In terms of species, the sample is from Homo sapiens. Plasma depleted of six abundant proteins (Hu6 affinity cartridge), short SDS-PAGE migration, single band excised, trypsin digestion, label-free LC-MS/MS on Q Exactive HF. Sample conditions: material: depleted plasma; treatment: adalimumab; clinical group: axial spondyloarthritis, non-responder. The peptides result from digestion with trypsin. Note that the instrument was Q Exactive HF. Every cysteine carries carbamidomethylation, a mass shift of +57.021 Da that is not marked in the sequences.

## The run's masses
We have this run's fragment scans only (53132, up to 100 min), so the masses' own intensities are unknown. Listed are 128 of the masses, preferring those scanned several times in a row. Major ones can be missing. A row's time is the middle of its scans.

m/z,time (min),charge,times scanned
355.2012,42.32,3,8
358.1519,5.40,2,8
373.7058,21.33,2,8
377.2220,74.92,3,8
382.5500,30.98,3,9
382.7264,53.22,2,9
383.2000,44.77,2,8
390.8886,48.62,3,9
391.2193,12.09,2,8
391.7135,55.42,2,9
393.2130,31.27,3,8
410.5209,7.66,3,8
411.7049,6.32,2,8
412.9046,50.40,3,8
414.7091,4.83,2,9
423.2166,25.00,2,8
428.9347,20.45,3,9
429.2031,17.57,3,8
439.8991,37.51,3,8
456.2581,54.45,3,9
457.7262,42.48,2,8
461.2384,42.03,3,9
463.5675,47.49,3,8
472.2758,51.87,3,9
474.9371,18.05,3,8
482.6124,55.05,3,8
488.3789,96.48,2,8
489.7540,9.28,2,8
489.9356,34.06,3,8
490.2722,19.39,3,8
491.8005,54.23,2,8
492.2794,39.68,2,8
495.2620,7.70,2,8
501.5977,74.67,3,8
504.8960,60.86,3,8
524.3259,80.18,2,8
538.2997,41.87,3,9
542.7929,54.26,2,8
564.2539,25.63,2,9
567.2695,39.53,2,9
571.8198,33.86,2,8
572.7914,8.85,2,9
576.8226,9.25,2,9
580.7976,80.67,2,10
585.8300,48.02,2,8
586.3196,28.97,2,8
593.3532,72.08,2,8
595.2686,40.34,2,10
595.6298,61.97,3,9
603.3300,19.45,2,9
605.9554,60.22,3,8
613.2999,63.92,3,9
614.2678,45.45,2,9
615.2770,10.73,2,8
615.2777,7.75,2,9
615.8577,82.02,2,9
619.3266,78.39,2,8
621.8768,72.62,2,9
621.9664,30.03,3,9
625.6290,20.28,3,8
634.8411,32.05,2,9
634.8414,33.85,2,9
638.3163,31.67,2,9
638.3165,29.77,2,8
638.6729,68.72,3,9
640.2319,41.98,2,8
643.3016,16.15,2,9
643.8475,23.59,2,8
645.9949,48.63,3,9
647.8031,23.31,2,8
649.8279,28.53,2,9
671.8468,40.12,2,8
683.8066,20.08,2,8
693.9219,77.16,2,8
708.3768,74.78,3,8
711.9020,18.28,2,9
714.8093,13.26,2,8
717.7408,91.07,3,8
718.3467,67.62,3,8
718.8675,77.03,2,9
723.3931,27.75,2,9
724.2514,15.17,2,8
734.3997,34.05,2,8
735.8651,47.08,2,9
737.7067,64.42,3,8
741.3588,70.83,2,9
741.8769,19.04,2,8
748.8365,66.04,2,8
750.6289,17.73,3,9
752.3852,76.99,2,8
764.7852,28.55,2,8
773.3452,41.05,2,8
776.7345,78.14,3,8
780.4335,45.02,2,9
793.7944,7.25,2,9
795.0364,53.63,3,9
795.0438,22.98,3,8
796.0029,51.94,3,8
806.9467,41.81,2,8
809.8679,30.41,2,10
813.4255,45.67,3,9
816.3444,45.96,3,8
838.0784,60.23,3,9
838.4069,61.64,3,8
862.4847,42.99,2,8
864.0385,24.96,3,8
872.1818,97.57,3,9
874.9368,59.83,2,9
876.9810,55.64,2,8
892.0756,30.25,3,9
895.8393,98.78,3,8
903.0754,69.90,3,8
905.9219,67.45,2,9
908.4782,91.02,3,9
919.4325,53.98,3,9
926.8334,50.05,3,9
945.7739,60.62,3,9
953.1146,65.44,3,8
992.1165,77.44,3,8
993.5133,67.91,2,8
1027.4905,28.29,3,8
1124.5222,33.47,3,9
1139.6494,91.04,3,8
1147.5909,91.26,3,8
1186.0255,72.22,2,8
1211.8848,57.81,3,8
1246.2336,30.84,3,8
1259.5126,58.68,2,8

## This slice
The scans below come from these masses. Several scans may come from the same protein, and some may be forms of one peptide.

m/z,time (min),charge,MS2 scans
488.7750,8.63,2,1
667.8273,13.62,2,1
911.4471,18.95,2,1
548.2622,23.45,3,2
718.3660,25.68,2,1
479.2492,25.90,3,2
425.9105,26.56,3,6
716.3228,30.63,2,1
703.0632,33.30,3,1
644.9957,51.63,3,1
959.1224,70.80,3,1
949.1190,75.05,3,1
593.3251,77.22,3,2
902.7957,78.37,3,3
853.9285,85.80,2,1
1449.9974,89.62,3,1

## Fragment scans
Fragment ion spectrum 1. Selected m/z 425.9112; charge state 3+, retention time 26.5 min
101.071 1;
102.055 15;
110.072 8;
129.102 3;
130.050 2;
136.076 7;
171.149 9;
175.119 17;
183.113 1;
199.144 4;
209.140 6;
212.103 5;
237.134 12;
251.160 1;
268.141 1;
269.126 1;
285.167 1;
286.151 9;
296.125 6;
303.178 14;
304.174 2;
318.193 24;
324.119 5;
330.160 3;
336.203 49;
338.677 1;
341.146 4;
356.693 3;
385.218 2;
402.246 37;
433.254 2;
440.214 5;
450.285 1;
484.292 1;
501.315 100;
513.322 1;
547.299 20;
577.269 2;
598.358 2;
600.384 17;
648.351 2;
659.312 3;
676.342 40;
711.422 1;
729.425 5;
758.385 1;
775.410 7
Explained peaks: 101.071: imm(Q); 102.055: imm(E); 110.072: imm(H); 171.149: internal-VV-CO; 175.119: y1; 199.144: internal-VV; 209.140: a2; 212.103: internal-PN; 237.134: b2; 251.160: y4(2+); 285.167: y2-H2O; 286.151: y2-NH3; 303.178: y2; 318.193: b3-H2O; 330.160: b6-NH3(2+); 336.203: b3; 338.677: b6(2+); 341.146: internal-PNE; 385.218: y3-NH3; 402.246: y3; 433.254: b4; 440.214: internal-VPNE; 484.292: y4-NH3; 501.315: y4; 547.299: b5; 600.384: y5; 648.351: a6; 659.312: b6-NH3; 676.342: b6; 711.422: y6-H2O; 729.425: y6; 758.385: b7-NH3; 775.410: b7
Best candidate: HVVPNEVVVQR (almost certain, 99%)
Protein: Gelsolin (GSN, P06396)

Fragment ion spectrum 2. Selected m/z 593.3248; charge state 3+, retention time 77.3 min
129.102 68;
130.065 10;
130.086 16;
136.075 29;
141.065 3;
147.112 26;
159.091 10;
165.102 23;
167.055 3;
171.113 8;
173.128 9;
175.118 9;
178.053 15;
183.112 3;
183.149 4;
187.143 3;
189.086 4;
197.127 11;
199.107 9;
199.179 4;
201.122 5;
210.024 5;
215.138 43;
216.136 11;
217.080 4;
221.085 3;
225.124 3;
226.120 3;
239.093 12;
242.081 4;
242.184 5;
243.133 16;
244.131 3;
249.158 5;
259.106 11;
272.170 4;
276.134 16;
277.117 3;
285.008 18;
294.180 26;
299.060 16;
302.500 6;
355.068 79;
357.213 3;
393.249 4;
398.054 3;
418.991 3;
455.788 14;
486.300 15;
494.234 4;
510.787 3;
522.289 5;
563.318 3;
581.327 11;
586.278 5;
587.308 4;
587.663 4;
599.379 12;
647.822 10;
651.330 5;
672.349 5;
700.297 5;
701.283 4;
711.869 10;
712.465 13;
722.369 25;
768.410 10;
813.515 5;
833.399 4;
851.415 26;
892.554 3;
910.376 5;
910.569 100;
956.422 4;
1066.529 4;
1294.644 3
Explained peaks: 129.102: y1-H2O; 130.086: y1-NH3; 147.112: y1; 197.127: y3(2+); 215.138: a2; 225.124: b2-H2O; 243.133: b2; 294.180: y2; 357.213: internal-LKD; 393.249: y3; 522.289: y4; 581.327: b5-H2O; 587.308: p-H2O(3+); 647.822: y11(2+); 651.330: y5; 711.869: y12(2+); 722.369: y6; 768.410: y13(2+); 833.399: y7-H2O; 851.415: y7; 1066.529: y9; 1294.644: y11
Best candidate: ELLKDLSKEAQ(deam)EVFK (almost certain, 99%)
Protein: Apolipoprotein B-100 (APOB, P04114)

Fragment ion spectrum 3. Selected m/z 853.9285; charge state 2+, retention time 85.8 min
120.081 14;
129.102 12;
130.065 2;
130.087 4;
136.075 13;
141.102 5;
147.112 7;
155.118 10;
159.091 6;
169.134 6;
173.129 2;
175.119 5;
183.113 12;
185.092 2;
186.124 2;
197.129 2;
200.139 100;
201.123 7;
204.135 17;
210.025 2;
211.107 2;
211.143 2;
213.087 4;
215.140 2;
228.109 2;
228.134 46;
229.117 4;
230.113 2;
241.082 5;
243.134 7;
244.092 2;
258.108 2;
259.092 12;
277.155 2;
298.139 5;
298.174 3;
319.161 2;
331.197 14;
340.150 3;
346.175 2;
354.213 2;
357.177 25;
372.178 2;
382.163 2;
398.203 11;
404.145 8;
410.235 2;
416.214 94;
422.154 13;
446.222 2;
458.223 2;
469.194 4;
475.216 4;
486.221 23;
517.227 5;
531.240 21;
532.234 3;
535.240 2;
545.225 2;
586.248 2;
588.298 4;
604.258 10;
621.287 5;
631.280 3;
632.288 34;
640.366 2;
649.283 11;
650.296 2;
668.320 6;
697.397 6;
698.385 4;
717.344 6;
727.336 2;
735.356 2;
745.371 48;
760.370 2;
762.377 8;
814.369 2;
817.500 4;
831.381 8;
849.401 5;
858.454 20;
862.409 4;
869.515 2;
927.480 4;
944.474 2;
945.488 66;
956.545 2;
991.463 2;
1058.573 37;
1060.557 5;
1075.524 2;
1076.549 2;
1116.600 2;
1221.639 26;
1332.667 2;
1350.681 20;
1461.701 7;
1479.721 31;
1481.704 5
Explained peaks: 129.102: y1-H2O; 130.087: y1-NH3; 136.075: imm(Y); 147.112: y1; 173.129: internal-LS-CO; 183.113: internal-LS-H2O; 185.092: internal-DP-CO; 186.124: y2-H2O; 197.129: internal-LT-H2O; 200.139: a2; 201.123: internal-LS; 204.135: y2; 211.107: b2-NH3; 213.087: internal-DP; 215.140: internal-LT; 228.134: b2; 241.082: internal-Q(deam)E-H2O; 243.134: internal-IQ(deam); 259.092: internal-Q(deam)E; 277.155: internal-YL; 319.161: y3; 340.150: b3-NH3; 357.177: b3; 372.178: internal-IQ(deam)E; 398.203: y4-H2O; 404.145: internal-Q(deam)EY-H2O; 416.214: y4; 422.154: internal-Q(deam)EY; 458.223: a4; 469.194: b4-NH3; 486.221: b4; 531.240: y5; 535.240: internal-IQ(deam)EY; 621.287: a5; 632.288: y6; 649.283: b5; 745.371: y7; 831.381: b7-H2O; 849.401: b7; 858.454: y8; 927.480: y9-H2O; 944.474: b8-H2O; 945.488: y9; 1058.573: y10; 1221.639: y11; 1332.667: y12-H2O; 1350.681: y12; 1461.701: y13-H2O; 1479.721: y13
Best candidate: NIQ(deam)EYLSILTDPDGK (almost certain, 99%)
Protein: Apolipoprotein B-100 (APOB, P04114)

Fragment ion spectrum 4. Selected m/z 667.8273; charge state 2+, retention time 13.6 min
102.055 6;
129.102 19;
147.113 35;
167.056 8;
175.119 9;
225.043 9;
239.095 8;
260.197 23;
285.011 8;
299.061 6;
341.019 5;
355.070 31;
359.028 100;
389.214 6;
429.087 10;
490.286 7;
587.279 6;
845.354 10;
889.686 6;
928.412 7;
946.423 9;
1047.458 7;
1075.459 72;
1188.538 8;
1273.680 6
Explained peaks: 102.055: imm(E); 129.102: y1-H2O; 147.113: y1; 260.197: y2; 490.286: y4; 587.279: b5; 845.354: b7; 928.412: b8-H2O; 946.423: b8; 1047.458: a9; 1075.459: b9; 1188.538: b10
Best candidate: VRESDEETQ(deam)IK (almost certain, 99%)
Protein: Apolipoprotein B-100 (APOB, P04114)

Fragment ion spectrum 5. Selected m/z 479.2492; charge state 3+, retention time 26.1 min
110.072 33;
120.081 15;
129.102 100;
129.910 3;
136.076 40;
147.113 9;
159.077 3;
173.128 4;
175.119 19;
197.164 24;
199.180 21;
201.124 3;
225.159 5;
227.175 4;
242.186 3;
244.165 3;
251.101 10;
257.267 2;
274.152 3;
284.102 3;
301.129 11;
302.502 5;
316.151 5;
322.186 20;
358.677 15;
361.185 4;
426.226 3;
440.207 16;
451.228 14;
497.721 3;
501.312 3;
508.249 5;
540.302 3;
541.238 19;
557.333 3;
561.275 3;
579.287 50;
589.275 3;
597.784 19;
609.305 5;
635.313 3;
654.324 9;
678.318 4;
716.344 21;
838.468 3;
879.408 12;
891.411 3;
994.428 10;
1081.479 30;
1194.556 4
Explained peaks: 110.072: imm(H); 120.081: imm(F); 136.076: imm(Y); 173.128: internal-IS-CO; 175.119: y1; 199.180: internal-II-CO; 201.124: internal-IS; 225.159: b2-NH3; 227.175: internal-II; 242.186: b2; 301.129: internal-YH; 316.151: internal-ISD; 322.186: y2; 358.677: y5(2+); 440.207: y6(2+); 451.228: y3; 497.721: y7(2+); 540.302: b5-NH3; 541.238: y8(2+); 557.333: b5; 561.275: y4-H2O; 579.287: y4; 589.275: y9-NH3(2+); 597.784: y9(2+); 654.324: y10(2+); 716.344: y5; 879.408: y6; 994.428: y7; 1081.479: y8; 1194.556: y9
Best candidate: KIISDYHQQ(deam)FR (highly likely, 95%)
Protein: Apolipoprotein B-100 (APOB, P04114)

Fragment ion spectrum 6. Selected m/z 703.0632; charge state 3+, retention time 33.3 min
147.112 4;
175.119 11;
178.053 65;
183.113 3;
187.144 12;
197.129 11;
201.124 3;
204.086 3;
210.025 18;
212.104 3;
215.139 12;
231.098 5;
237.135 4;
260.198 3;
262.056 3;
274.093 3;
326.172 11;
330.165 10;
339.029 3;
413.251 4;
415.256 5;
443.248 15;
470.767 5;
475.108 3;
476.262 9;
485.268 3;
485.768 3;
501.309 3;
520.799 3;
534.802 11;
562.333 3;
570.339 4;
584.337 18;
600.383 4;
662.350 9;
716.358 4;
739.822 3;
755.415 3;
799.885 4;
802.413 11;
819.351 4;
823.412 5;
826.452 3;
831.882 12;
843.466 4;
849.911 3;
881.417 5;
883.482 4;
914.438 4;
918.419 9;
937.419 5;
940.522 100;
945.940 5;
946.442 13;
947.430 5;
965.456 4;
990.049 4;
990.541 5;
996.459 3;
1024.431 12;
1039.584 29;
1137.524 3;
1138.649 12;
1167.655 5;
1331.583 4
Against scan 1, this peptide measures about 831.46 Da heavier. Shared peaks include that scan's y1, y4 and y5. Shifted by that mass: that scan's b3 to 1167.655 (b12 here).
Explained peaks: 175.119: y1; 413.251: b5; 470.767: y8(2+); 476.262: b10-H2O(2+); 485.268: b10(2+); 485.768: b10(2+) isotope; 501.309: y4; 534.802: b11(2+); 584.337: b12(2+); 600.383: y5; 826.452: y7-NH3; 843.466: y7; 883.482: y16(2+); 940.522: y8; 990.049: y19(2+); 1039.584: y9; 1138.649: y10; 1167.655: b12
Best candidate: KGGVASGFKHVVPNEVVVQR (almost certain, 99%)
Protein: Gelsolin (GSN, P06396)

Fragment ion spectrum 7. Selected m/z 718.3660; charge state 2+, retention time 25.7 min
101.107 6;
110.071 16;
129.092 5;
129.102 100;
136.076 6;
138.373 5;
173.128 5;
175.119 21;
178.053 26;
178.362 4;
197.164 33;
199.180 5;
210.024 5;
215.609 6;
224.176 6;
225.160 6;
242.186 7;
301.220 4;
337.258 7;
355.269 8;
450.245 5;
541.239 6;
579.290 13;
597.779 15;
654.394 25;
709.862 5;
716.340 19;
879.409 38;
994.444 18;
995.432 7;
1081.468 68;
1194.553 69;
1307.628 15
The same neutral mass as scan 5, in a different charge state and at about the same time. A modification may sit on another residue here, which would move the fragments between the two sites. Recurring here: that scan's y4, y5, y6, y7, y8, y8(2+), y9 and y9(2+).
Explained peaks: 101.107: a1; 110.071: imm(H); 136.076: imm(Y); 175.119: y1; 224.176: b2-H2O; 225.160: b2-NH3; 242.186: b2; 337.258: b3-H2O; 355.269: b3; 450.245: y3; 541.239: y8(2+); 579.290: y4; 597.779: y9(2+); 709.862: p-NH3(2+); 716.340: y5; 879.409: y6; 994.444: y7; 1081.468: y8; 1194.553: y9; 1307.628: y10
Best candidate: KIISDYHQ(deam)QFR (highly likely, 95%)
Protein: Apolipoprotein B-100 (APOB, P04114)

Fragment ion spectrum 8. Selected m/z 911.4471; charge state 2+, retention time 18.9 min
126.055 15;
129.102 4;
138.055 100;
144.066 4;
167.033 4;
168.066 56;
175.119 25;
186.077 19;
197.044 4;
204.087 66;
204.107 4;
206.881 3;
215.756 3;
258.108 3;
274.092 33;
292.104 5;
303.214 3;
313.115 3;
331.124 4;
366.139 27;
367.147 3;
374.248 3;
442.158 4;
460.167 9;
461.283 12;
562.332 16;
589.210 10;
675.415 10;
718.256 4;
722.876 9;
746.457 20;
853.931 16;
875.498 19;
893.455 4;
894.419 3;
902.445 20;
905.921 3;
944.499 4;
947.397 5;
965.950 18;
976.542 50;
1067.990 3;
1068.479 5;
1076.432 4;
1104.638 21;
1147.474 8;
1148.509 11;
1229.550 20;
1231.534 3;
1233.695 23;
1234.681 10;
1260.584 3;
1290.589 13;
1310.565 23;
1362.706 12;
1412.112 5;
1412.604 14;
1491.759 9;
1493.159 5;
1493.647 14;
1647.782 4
Explained peaks: 175.119: y1; 303.214: y2; 313.115: b3-H2O; 331.124: b3; 374.248: y3; 442.158: b4-H2O; 460.167: b4; 461.283: y4; 562.332: y5; 589.210: b5; 675.415: y6; 718.256: b6; 746.457: y7; 853.931: y15(2+); 875.498: y8; 902.445: p-H2O(2+); 947.397: b8; 976.542: y9; 1076.432: b9; 1104.638: y10; 1147.474: b10; 1491.759: y13; 1647.782: b15
Best candidate: DSQEEEKTEALTSAKR (almost certain, 99%)
Protein: Gelsolin (GSN, P06396)

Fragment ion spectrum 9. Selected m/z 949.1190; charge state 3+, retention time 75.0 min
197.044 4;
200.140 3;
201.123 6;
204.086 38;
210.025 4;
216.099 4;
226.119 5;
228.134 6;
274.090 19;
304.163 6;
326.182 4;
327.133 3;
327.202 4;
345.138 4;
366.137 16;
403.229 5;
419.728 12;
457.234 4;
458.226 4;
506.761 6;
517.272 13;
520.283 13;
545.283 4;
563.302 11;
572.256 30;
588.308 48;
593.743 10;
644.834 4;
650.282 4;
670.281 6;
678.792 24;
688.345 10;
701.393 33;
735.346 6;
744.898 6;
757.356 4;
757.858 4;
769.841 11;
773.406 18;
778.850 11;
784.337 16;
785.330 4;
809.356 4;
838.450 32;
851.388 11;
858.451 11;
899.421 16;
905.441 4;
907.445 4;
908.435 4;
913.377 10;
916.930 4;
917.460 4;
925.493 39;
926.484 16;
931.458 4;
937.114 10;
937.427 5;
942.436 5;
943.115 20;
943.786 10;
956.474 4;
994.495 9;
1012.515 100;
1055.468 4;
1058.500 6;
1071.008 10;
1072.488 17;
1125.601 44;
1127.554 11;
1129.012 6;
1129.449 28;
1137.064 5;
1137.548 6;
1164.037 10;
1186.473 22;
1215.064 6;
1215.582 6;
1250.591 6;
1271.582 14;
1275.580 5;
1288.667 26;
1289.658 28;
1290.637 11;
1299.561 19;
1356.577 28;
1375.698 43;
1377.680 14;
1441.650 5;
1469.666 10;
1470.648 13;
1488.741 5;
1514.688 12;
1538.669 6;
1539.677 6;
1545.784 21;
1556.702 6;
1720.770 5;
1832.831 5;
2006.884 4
Explained peaks: 201.123: internal-LS; 228.134: internal-GLG; 304.163: y2; 403.229: y3; 419.728: y7(2+); 457.234: b3; 506.761: y9(2+); 517.272: y4; 563.302: y10(2+); 572.256: b4; 588.308: y5; 593.743: b10(2+); 644.834: y11(2+); 650.282: b11(2+); 670.281: b12-NH3(2+); 678.792: b12(2+); 688.345: y12(2+); 701.393: y6; 735.346: b13(2+); 744.898: y13(2+); 769.841: b14-H2O(2+); 773.406: y14(2+); 778.850: b14(2+); 784.337: b6; 838.450: y7; 851.388: b15-H2O(2+); 858.451: y16(2+); 907.445: y17-NH3(2+); 913.377: b7; 916.930: b16(2+); 925.493: y8; 943.115: p-NH3(3+); 994.495: y9-H2O; 1012.515: y9; 1072.488: b19(2+); 1125.601: y10; 1129.012: b20(2+); 1129.449: b9; 1137.064: y21(2+); 1186.473: b10; 1288.667: y11; 1299.561: b11; 1356.577: b12; 1375.698: y12; 1469.666: b13; 1538.669: b14-H2O; 1539.677: b14-NH3; 1545.784: y14; 1556.702: b14; 1832.831: b16; 2006.884: b18
Best candidate: NWRDPDQ(deam)TDGLGLSYLSSHIANVER picked at isotope +1 (highly likely, 90%)
Protein: Gelsolin (GSN, P06396)

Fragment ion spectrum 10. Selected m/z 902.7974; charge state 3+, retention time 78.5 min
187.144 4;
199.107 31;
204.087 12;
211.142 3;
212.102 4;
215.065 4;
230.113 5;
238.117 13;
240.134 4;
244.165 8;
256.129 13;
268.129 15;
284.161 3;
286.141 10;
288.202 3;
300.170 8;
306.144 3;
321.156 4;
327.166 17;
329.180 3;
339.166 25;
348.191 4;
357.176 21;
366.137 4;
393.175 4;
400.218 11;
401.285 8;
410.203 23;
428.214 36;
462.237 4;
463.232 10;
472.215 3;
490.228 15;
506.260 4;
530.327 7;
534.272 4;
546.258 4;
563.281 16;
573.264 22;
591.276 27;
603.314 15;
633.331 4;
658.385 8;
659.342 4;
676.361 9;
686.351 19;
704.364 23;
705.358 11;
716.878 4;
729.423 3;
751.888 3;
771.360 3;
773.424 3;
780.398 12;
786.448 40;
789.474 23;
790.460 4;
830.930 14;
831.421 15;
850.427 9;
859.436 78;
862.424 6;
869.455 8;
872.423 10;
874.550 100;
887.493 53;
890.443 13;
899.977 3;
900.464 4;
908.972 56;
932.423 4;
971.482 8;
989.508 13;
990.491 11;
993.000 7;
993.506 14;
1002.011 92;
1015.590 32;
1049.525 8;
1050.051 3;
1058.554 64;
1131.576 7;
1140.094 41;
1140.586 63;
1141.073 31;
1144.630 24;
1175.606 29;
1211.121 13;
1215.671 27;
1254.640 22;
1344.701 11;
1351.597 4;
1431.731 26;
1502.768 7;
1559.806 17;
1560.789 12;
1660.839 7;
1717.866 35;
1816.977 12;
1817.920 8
Explained peaks: 199.107: b2; 212.102: internal-SAA-H2O; 230.113: internal-SAA; 238.117: internal-PSA-H2O; 256.129: internal-PSA; 268.129: b3-H2O; 286.141: b3; 288.202: y2; 300.170: internal-LW; 306.144: internal-AAY; 327.166: internal-PSAA; 329.180: a4; 339.166: b4-H2O; 348.191: internal-AYL; 357.176: b4; 393.175: internal-SAAY; 400.218: a5; 401.285: y3; 410.203: b5-H2O; 428.214: b5; 463.232: internal-YLW; 490.228: internal-PSAAY; 530.327: y4; 534.272: internal-AYLW; 563.281: a6; 573.264: b6-H2O; 591.276: b6; 603.314: internal-PSAAYL; 658.385: y5; 676.361: a7; 686.351: b7-H2O; 704.364: b7; 729.423: y6; 751.888: y14(2+); 780.398: y15(2+); 786.448: y7; 830.930: y16(2+); 850.427: y17-H2O(2+); 859.436: y17(2+); 872.423: b8-H2O; 887.493: y8; 890.443: b8; 899.977: y18-H2O(2+); 900.464: y18-NH3(2+); 908.972: y18(2+); 971.482: b9-H2O; 989.508: b9; 993.000: y19-H2O(2+); 993.506: y19-NH3(2+); 1002.011: y19(2+); 1015.590: y9; 1050.051: y20-NH3(2+); 1058.554: y20(2+); 1131.576: y21-NH3(2+); 1140.094: y21(2+); 1140.586: y21(2+) isotope; 1144.630: y10; 1175.606: y22(2+); 1211.121: y23(2+); 1215.671: y11; 1254.640: y24(2+); 1344.701: y12; 1431.731: y13; 1502.768: y14; 1559.806: y15; 1660.839: y16; 1717.866: y17
Best candidate: TPSAAYLWVGTGASEAEKTGAQELLR (almost certain, 99%)
Protein: Gelsolin (GSN, P06396)

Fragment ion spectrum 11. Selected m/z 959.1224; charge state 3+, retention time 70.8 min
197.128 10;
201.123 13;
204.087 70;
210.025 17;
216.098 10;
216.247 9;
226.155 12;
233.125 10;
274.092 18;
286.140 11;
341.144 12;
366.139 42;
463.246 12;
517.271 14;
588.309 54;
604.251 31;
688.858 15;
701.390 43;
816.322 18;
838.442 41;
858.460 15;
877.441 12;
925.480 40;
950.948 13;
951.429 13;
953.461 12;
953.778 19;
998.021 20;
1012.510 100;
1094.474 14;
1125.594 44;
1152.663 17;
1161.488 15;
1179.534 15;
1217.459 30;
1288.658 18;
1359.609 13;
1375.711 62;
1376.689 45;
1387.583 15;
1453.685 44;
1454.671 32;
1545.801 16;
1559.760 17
Explained peaks: 201.123: internal-LS; 286.140: y5-NH3(2+); 341.144: internal-PDQ; 463.246: y8(2+); 517.271: y4; 588.309: y5; 604.251: b4; 701.390: y6; 816.322: b6; 838.442: y7; 858.460: y16(2+); 925.480: y8; 953.461: p-NH3(3+); 1012.510: y9; 1125.594: y10; 1217.459: b10; 1288.658: y11; 1375.711: y12; 1387.583: b12; 1545.801: y14
Best candidate: NW(diox)RDPDQTDGLGLSYLSSHIANVER (highly likely, 85%)
Protein: Gelsolin (GSN, P06396)

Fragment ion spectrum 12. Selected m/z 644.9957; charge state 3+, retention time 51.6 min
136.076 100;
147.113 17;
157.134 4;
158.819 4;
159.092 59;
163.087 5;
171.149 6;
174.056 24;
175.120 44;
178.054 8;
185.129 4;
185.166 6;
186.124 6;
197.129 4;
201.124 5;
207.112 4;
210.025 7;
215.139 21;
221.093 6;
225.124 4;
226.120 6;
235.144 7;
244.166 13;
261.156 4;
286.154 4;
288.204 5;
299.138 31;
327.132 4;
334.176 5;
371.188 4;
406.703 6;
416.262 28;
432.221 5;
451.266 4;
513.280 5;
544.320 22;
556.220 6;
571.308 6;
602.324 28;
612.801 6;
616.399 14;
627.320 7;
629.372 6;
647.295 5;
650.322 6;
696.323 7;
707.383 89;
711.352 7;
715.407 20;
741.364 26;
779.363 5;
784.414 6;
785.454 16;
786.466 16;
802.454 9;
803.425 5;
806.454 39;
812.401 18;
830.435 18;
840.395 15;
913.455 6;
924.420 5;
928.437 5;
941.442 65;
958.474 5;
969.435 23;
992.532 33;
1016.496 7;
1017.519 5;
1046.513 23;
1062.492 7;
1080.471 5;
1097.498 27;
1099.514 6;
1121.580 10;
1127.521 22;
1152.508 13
Explained peaks: 136.076: imm(Y); 157.134: internal-AI-CO; 159.092: imm(W); 175.120: y1; 185.129: internal-AI; 286.154: internal-WV; 288.204: y2; 371.188: b6(2+); 406.703: b7(2+); 416.262: y4; 513.280: b4; 544.320: y5; 627.320: b5; 707.383: y6; 741.364: b6; 779.363: b13-NH3(2+); 806.454: y7; 812.401: b7; 913.455: a8; 924.420: b8-NH3; 941.442: b8; 992.532: y8; 1121.580: y9; 1127.521: b9
Best candidate: RN(deam)LQNNAEWVYQGAIR (about even, 50%); RNLQ(deam)NNAEWVYQGAIR (about even, 45%)
Protein: Apolipoprotein B-100 (APOB, P04114)

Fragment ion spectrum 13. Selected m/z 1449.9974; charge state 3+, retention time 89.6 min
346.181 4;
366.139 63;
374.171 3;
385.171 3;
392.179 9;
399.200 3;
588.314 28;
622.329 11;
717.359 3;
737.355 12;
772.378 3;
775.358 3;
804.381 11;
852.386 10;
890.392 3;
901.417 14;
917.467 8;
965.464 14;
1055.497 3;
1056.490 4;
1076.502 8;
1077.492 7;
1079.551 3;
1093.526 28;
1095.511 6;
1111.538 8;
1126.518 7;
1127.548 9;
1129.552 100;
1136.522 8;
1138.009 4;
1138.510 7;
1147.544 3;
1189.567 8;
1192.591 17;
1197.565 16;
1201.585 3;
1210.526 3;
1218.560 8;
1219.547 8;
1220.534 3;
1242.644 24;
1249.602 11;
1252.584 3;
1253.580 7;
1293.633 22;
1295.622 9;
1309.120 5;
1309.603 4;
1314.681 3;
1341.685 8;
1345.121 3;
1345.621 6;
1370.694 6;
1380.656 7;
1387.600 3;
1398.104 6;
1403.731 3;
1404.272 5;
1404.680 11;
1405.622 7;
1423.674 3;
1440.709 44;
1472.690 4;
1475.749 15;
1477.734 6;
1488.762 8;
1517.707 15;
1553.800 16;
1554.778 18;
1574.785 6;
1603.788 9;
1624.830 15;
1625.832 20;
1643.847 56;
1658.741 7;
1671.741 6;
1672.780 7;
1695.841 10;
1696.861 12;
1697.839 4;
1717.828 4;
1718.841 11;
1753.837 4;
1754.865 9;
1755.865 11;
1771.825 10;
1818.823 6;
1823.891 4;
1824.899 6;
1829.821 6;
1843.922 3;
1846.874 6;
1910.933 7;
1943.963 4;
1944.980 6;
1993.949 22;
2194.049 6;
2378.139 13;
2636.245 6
Explained peaks: 346.181: y3; 392.179: internal-YDL; 399.200: b4; 622.329: y5; 737.355: y6; 852.386: y7; 901.417: b8-NH3; 965.464: y8; 1055.497: b9; 1076.502: y9-NH3; 1093.526: y9; 1192.591: y10; 1218.560: b10; 1293.633: y11; 1387.600: b11-NH3; 1423.674: y12-NH3; 1440.709: y12; 1517.707: b12; 1553.800: y13; 1624.830: y14; 1625.832: y14 isotope; 1671.741: b14-NH3; 1695.841: y15; 1771.825: y31(2+); 1910.933: y18
Best candidate: NGNLQYDLHYWLGNECSQDESGAAAIFTVQLDDYLNGR picked at isotope +1 (about even, 55%); NGNLQYDLHYWLGN(deam)ECSQDESGAAAIFTVQLDDYLNGR (less likely, 15%); NGNLQ(deam)YDLHYWLGNECSQDESGAAAIFTVQLDDYLNGR (less likely, 5%)
Protein: Gelsolin (GSN, P06396), if the peptide is right

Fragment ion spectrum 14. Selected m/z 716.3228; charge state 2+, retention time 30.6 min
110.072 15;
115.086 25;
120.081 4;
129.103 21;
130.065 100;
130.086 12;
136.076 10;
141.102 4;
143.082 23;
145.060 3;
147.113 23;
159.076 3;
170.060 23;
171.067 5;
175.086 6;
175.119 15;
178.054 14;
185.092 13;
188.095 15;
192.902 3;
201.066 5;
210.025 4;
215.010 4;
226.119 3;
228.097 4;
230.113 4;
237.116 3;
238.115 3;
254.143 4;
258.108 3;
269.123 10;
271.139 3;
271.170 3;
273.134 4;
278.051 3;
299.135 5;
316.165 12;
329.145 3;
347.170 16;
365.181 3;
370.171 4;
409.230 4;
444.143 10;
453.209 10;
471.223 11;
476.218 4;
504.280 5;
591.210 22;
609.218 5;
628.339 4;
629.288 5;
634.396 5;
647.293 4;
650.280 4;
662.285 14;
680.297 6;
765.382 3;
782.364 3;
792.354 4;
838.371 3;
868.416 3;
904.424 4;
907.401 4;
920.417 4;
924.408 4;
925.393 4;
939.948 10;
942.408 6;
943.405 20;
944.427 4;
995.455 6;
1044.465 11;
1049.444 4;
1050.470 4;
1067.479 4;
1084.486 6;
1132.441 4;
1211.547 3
Explained peaks: 115.086: a2; 129.103: y1-H2O; 130.086: y1-NH3; 136.076: imm(Y); 143.082: b2; 147.113: y1; 230.113: b3; 269.123: b4-H2O; 347.170: y2-H2O; 365.181: y2; 370.171: b5-H2O; 471.223: b6-H2O; 476.218: y3-H2O; 629.288: b8-H2O; 647.293: b8; 792.354: b9-H2O; 920.417: b10-H2O; 925.393: y7-H2O; 943.405: y7; 1044.465: y8; 1049.444: b11-H2O; 1067.479: b11
Best candidate: AASGTTGTYQEW(diox)K (highly likely, 90%)
Protein: Apolipoprotein B-100 (APOB, P04114)

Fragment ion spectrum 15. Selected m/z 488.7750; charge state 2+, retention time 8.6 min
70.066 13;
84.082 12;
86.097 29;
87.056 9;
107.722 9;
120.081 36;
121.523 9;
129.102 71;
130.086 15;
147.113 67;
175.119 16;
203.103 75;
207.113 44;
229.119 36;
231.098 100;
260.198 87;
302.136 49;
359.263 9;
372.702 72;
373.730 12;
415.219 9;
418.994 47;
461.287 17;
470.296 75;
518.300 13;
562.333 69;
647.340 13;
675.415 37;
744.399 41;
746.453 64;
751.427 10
Relative to scan 8, the neutral mass is about 845.34 Da lighter. Shared peaks include that scan's y1, y4, y5, y6 and y7. Moved by the same mass: scan 8's b10 to 302.136 (b3 here).
Explained peaks: 84.082: imm(K-NH3); 86.097: imm(L/I); 175.119: y1; 203.103: a2; 231.098: b2; 302.136: b3; 373.730: y7(2+); 415.219: b4; 461.287: y4; 562.333: y5; 675.415: y6; 746.453: y7
Best candidate: TEALTSAKR (almost certain, 99%)
Protein: Gelsolin (GSN, P06396)

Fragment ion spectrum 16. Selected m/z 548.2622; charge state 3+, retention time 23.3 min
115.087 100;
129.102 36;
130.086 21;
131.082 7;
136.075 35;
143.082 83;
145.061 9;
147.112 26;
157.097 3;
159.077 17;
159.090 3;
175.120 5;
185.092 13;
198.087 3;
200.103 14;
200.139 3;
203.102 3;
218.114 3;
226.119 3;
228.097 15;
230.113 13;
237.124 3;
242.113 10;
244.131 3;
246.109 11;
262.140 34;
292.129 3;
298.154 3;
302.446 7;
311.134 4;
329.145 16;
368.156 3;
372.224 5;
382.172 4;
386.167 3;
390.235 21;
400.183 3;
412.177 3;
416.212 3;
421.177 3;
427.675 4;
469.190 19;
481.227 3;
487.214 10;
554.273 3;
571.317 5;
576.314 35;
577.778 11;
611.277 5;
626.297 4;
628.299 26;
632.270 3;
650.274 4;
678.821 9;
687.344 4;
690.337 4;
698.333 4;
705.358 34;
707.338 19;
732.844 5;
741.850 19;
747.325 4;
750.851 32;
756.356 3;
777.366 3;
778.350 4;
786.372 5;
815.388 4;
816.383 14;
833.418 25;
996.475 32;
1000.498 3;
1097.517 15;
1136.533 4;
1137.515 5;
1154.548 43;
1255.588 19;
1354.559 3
Compared with scan 14, this peptide measures about 211.13 Da heavier. The peaks in common include that scan's b2, b3 and y1. Shifted by that mass: scan 14's y2 to 576.314 (y4 here), y7 to 1154.548 (y9 here), y8 to 1255.588 (y10 here).
Explained peaks: 115.087: a2; 129.102: y1-H2O; 130.086: y1-NH3; 131.082: internal-AS-CO; 136.075: imm(Y); 143.082: b2; 145.061: internal-SG; 147.112: y1; 159.077: internal-AS; 159.090: imm(W); 185.092: internal-TT-H2O; 203.102: internal-TT; 228.097: internal-SGT-H2O; 230.113: b3; 244.131: y2-H2O; 246.109: internal-SGT; 262.140: y2; 292.129: internal-YQ; 372.224: y3-H2O; 390.235: y3; 576.314: y4; 577.778: y9(2+); 628.299: y10(2+); 678.821: y11(2+); 687.344: y5-H2O; 698.333: y12-H2O(2+); 705.358: y5; 707.338: y12(2+); 741.850: y13-H2O(2+); 750.851: y13(2+); 777.366: y14-H2O(2+); 786.372: y14(2+); 816.383: y6-NH3; 833.418: y6; 996.475: y7; 1097.517: y8; 1136.533: y9-H2O; 1137.515: y9-NH3; 1154.548: y9; 1255.588: y10
Best candidate: AASGTTGTYQEWKDK (almost certain, 99%)
Protein: Apolipoprotein B-100 (APOB, P04114)

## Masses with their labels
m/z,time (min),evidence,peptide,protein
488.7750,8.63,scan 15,TEALTSAKR,GSN
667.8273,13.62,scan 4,VRESDEETQ(deam)IK,APOB
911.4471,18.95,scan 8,DSQEEEKTEALTSAKR,GSN
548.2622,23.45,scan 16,AASGTTGTYQEWKDK,APOB
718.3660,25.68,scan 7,KIISDYHQ(deam)QFR,APOB
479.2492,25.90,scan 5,KIISDYHQQ(deam)FR,APOB
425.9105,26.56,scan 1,HVVPNEVVVQR,GSN
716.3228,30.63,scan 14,AASGTTGTYQEW(diox)K,APOB
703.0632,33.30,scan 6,KGGVASGFKHVVPNEVVVQR,GSN
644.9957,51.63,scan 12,RN(deam)LQNNAEWVYQGAIR (site uncertain),APOB
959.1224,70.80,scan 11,NW(diox)RDPDQTDGLGLSYLSSHIANVER,GSN
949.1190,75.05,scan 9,NWRDPDQ(deam)TDGLGLSYLSSHIANVER picked at isotope +1,GSN
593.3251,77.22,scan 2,ELLKDLSKEAQ(deam)EVFK,APOB
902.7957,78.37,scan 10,TPSAAYLWVGTGASEAEKTGAQELLR,GSN
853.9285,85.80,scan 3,NIQ(deam)EYLSILTDPDGK,APOB
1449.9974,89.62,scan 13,NGNLQYDLHYWLGNECSQDESGAAAIFTVQLDDYLNGR picked at isotope +1 (uncertain),"GSN, if the peptide is right"

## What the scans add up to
- Scans 1, 6, 8, 9, 10, 11 and 15: 6 peptides of Gelsolin (GSN, P06396). These scans cover residues 169-188, 395-419, 598-623 and 714-729 of its 782 residues. Scan 13 may belong here too.
- Scans 2, 3, 4, 5, 7, 12, 14 and 16: 7 peptides of Apolipoprotein B-100 (APOB, P04114). These scans cover residues 4045-4055, 4106-4121, 4133-4147, 4271-4285, 4447-4461 and 4486-4496 of its 4563 residues.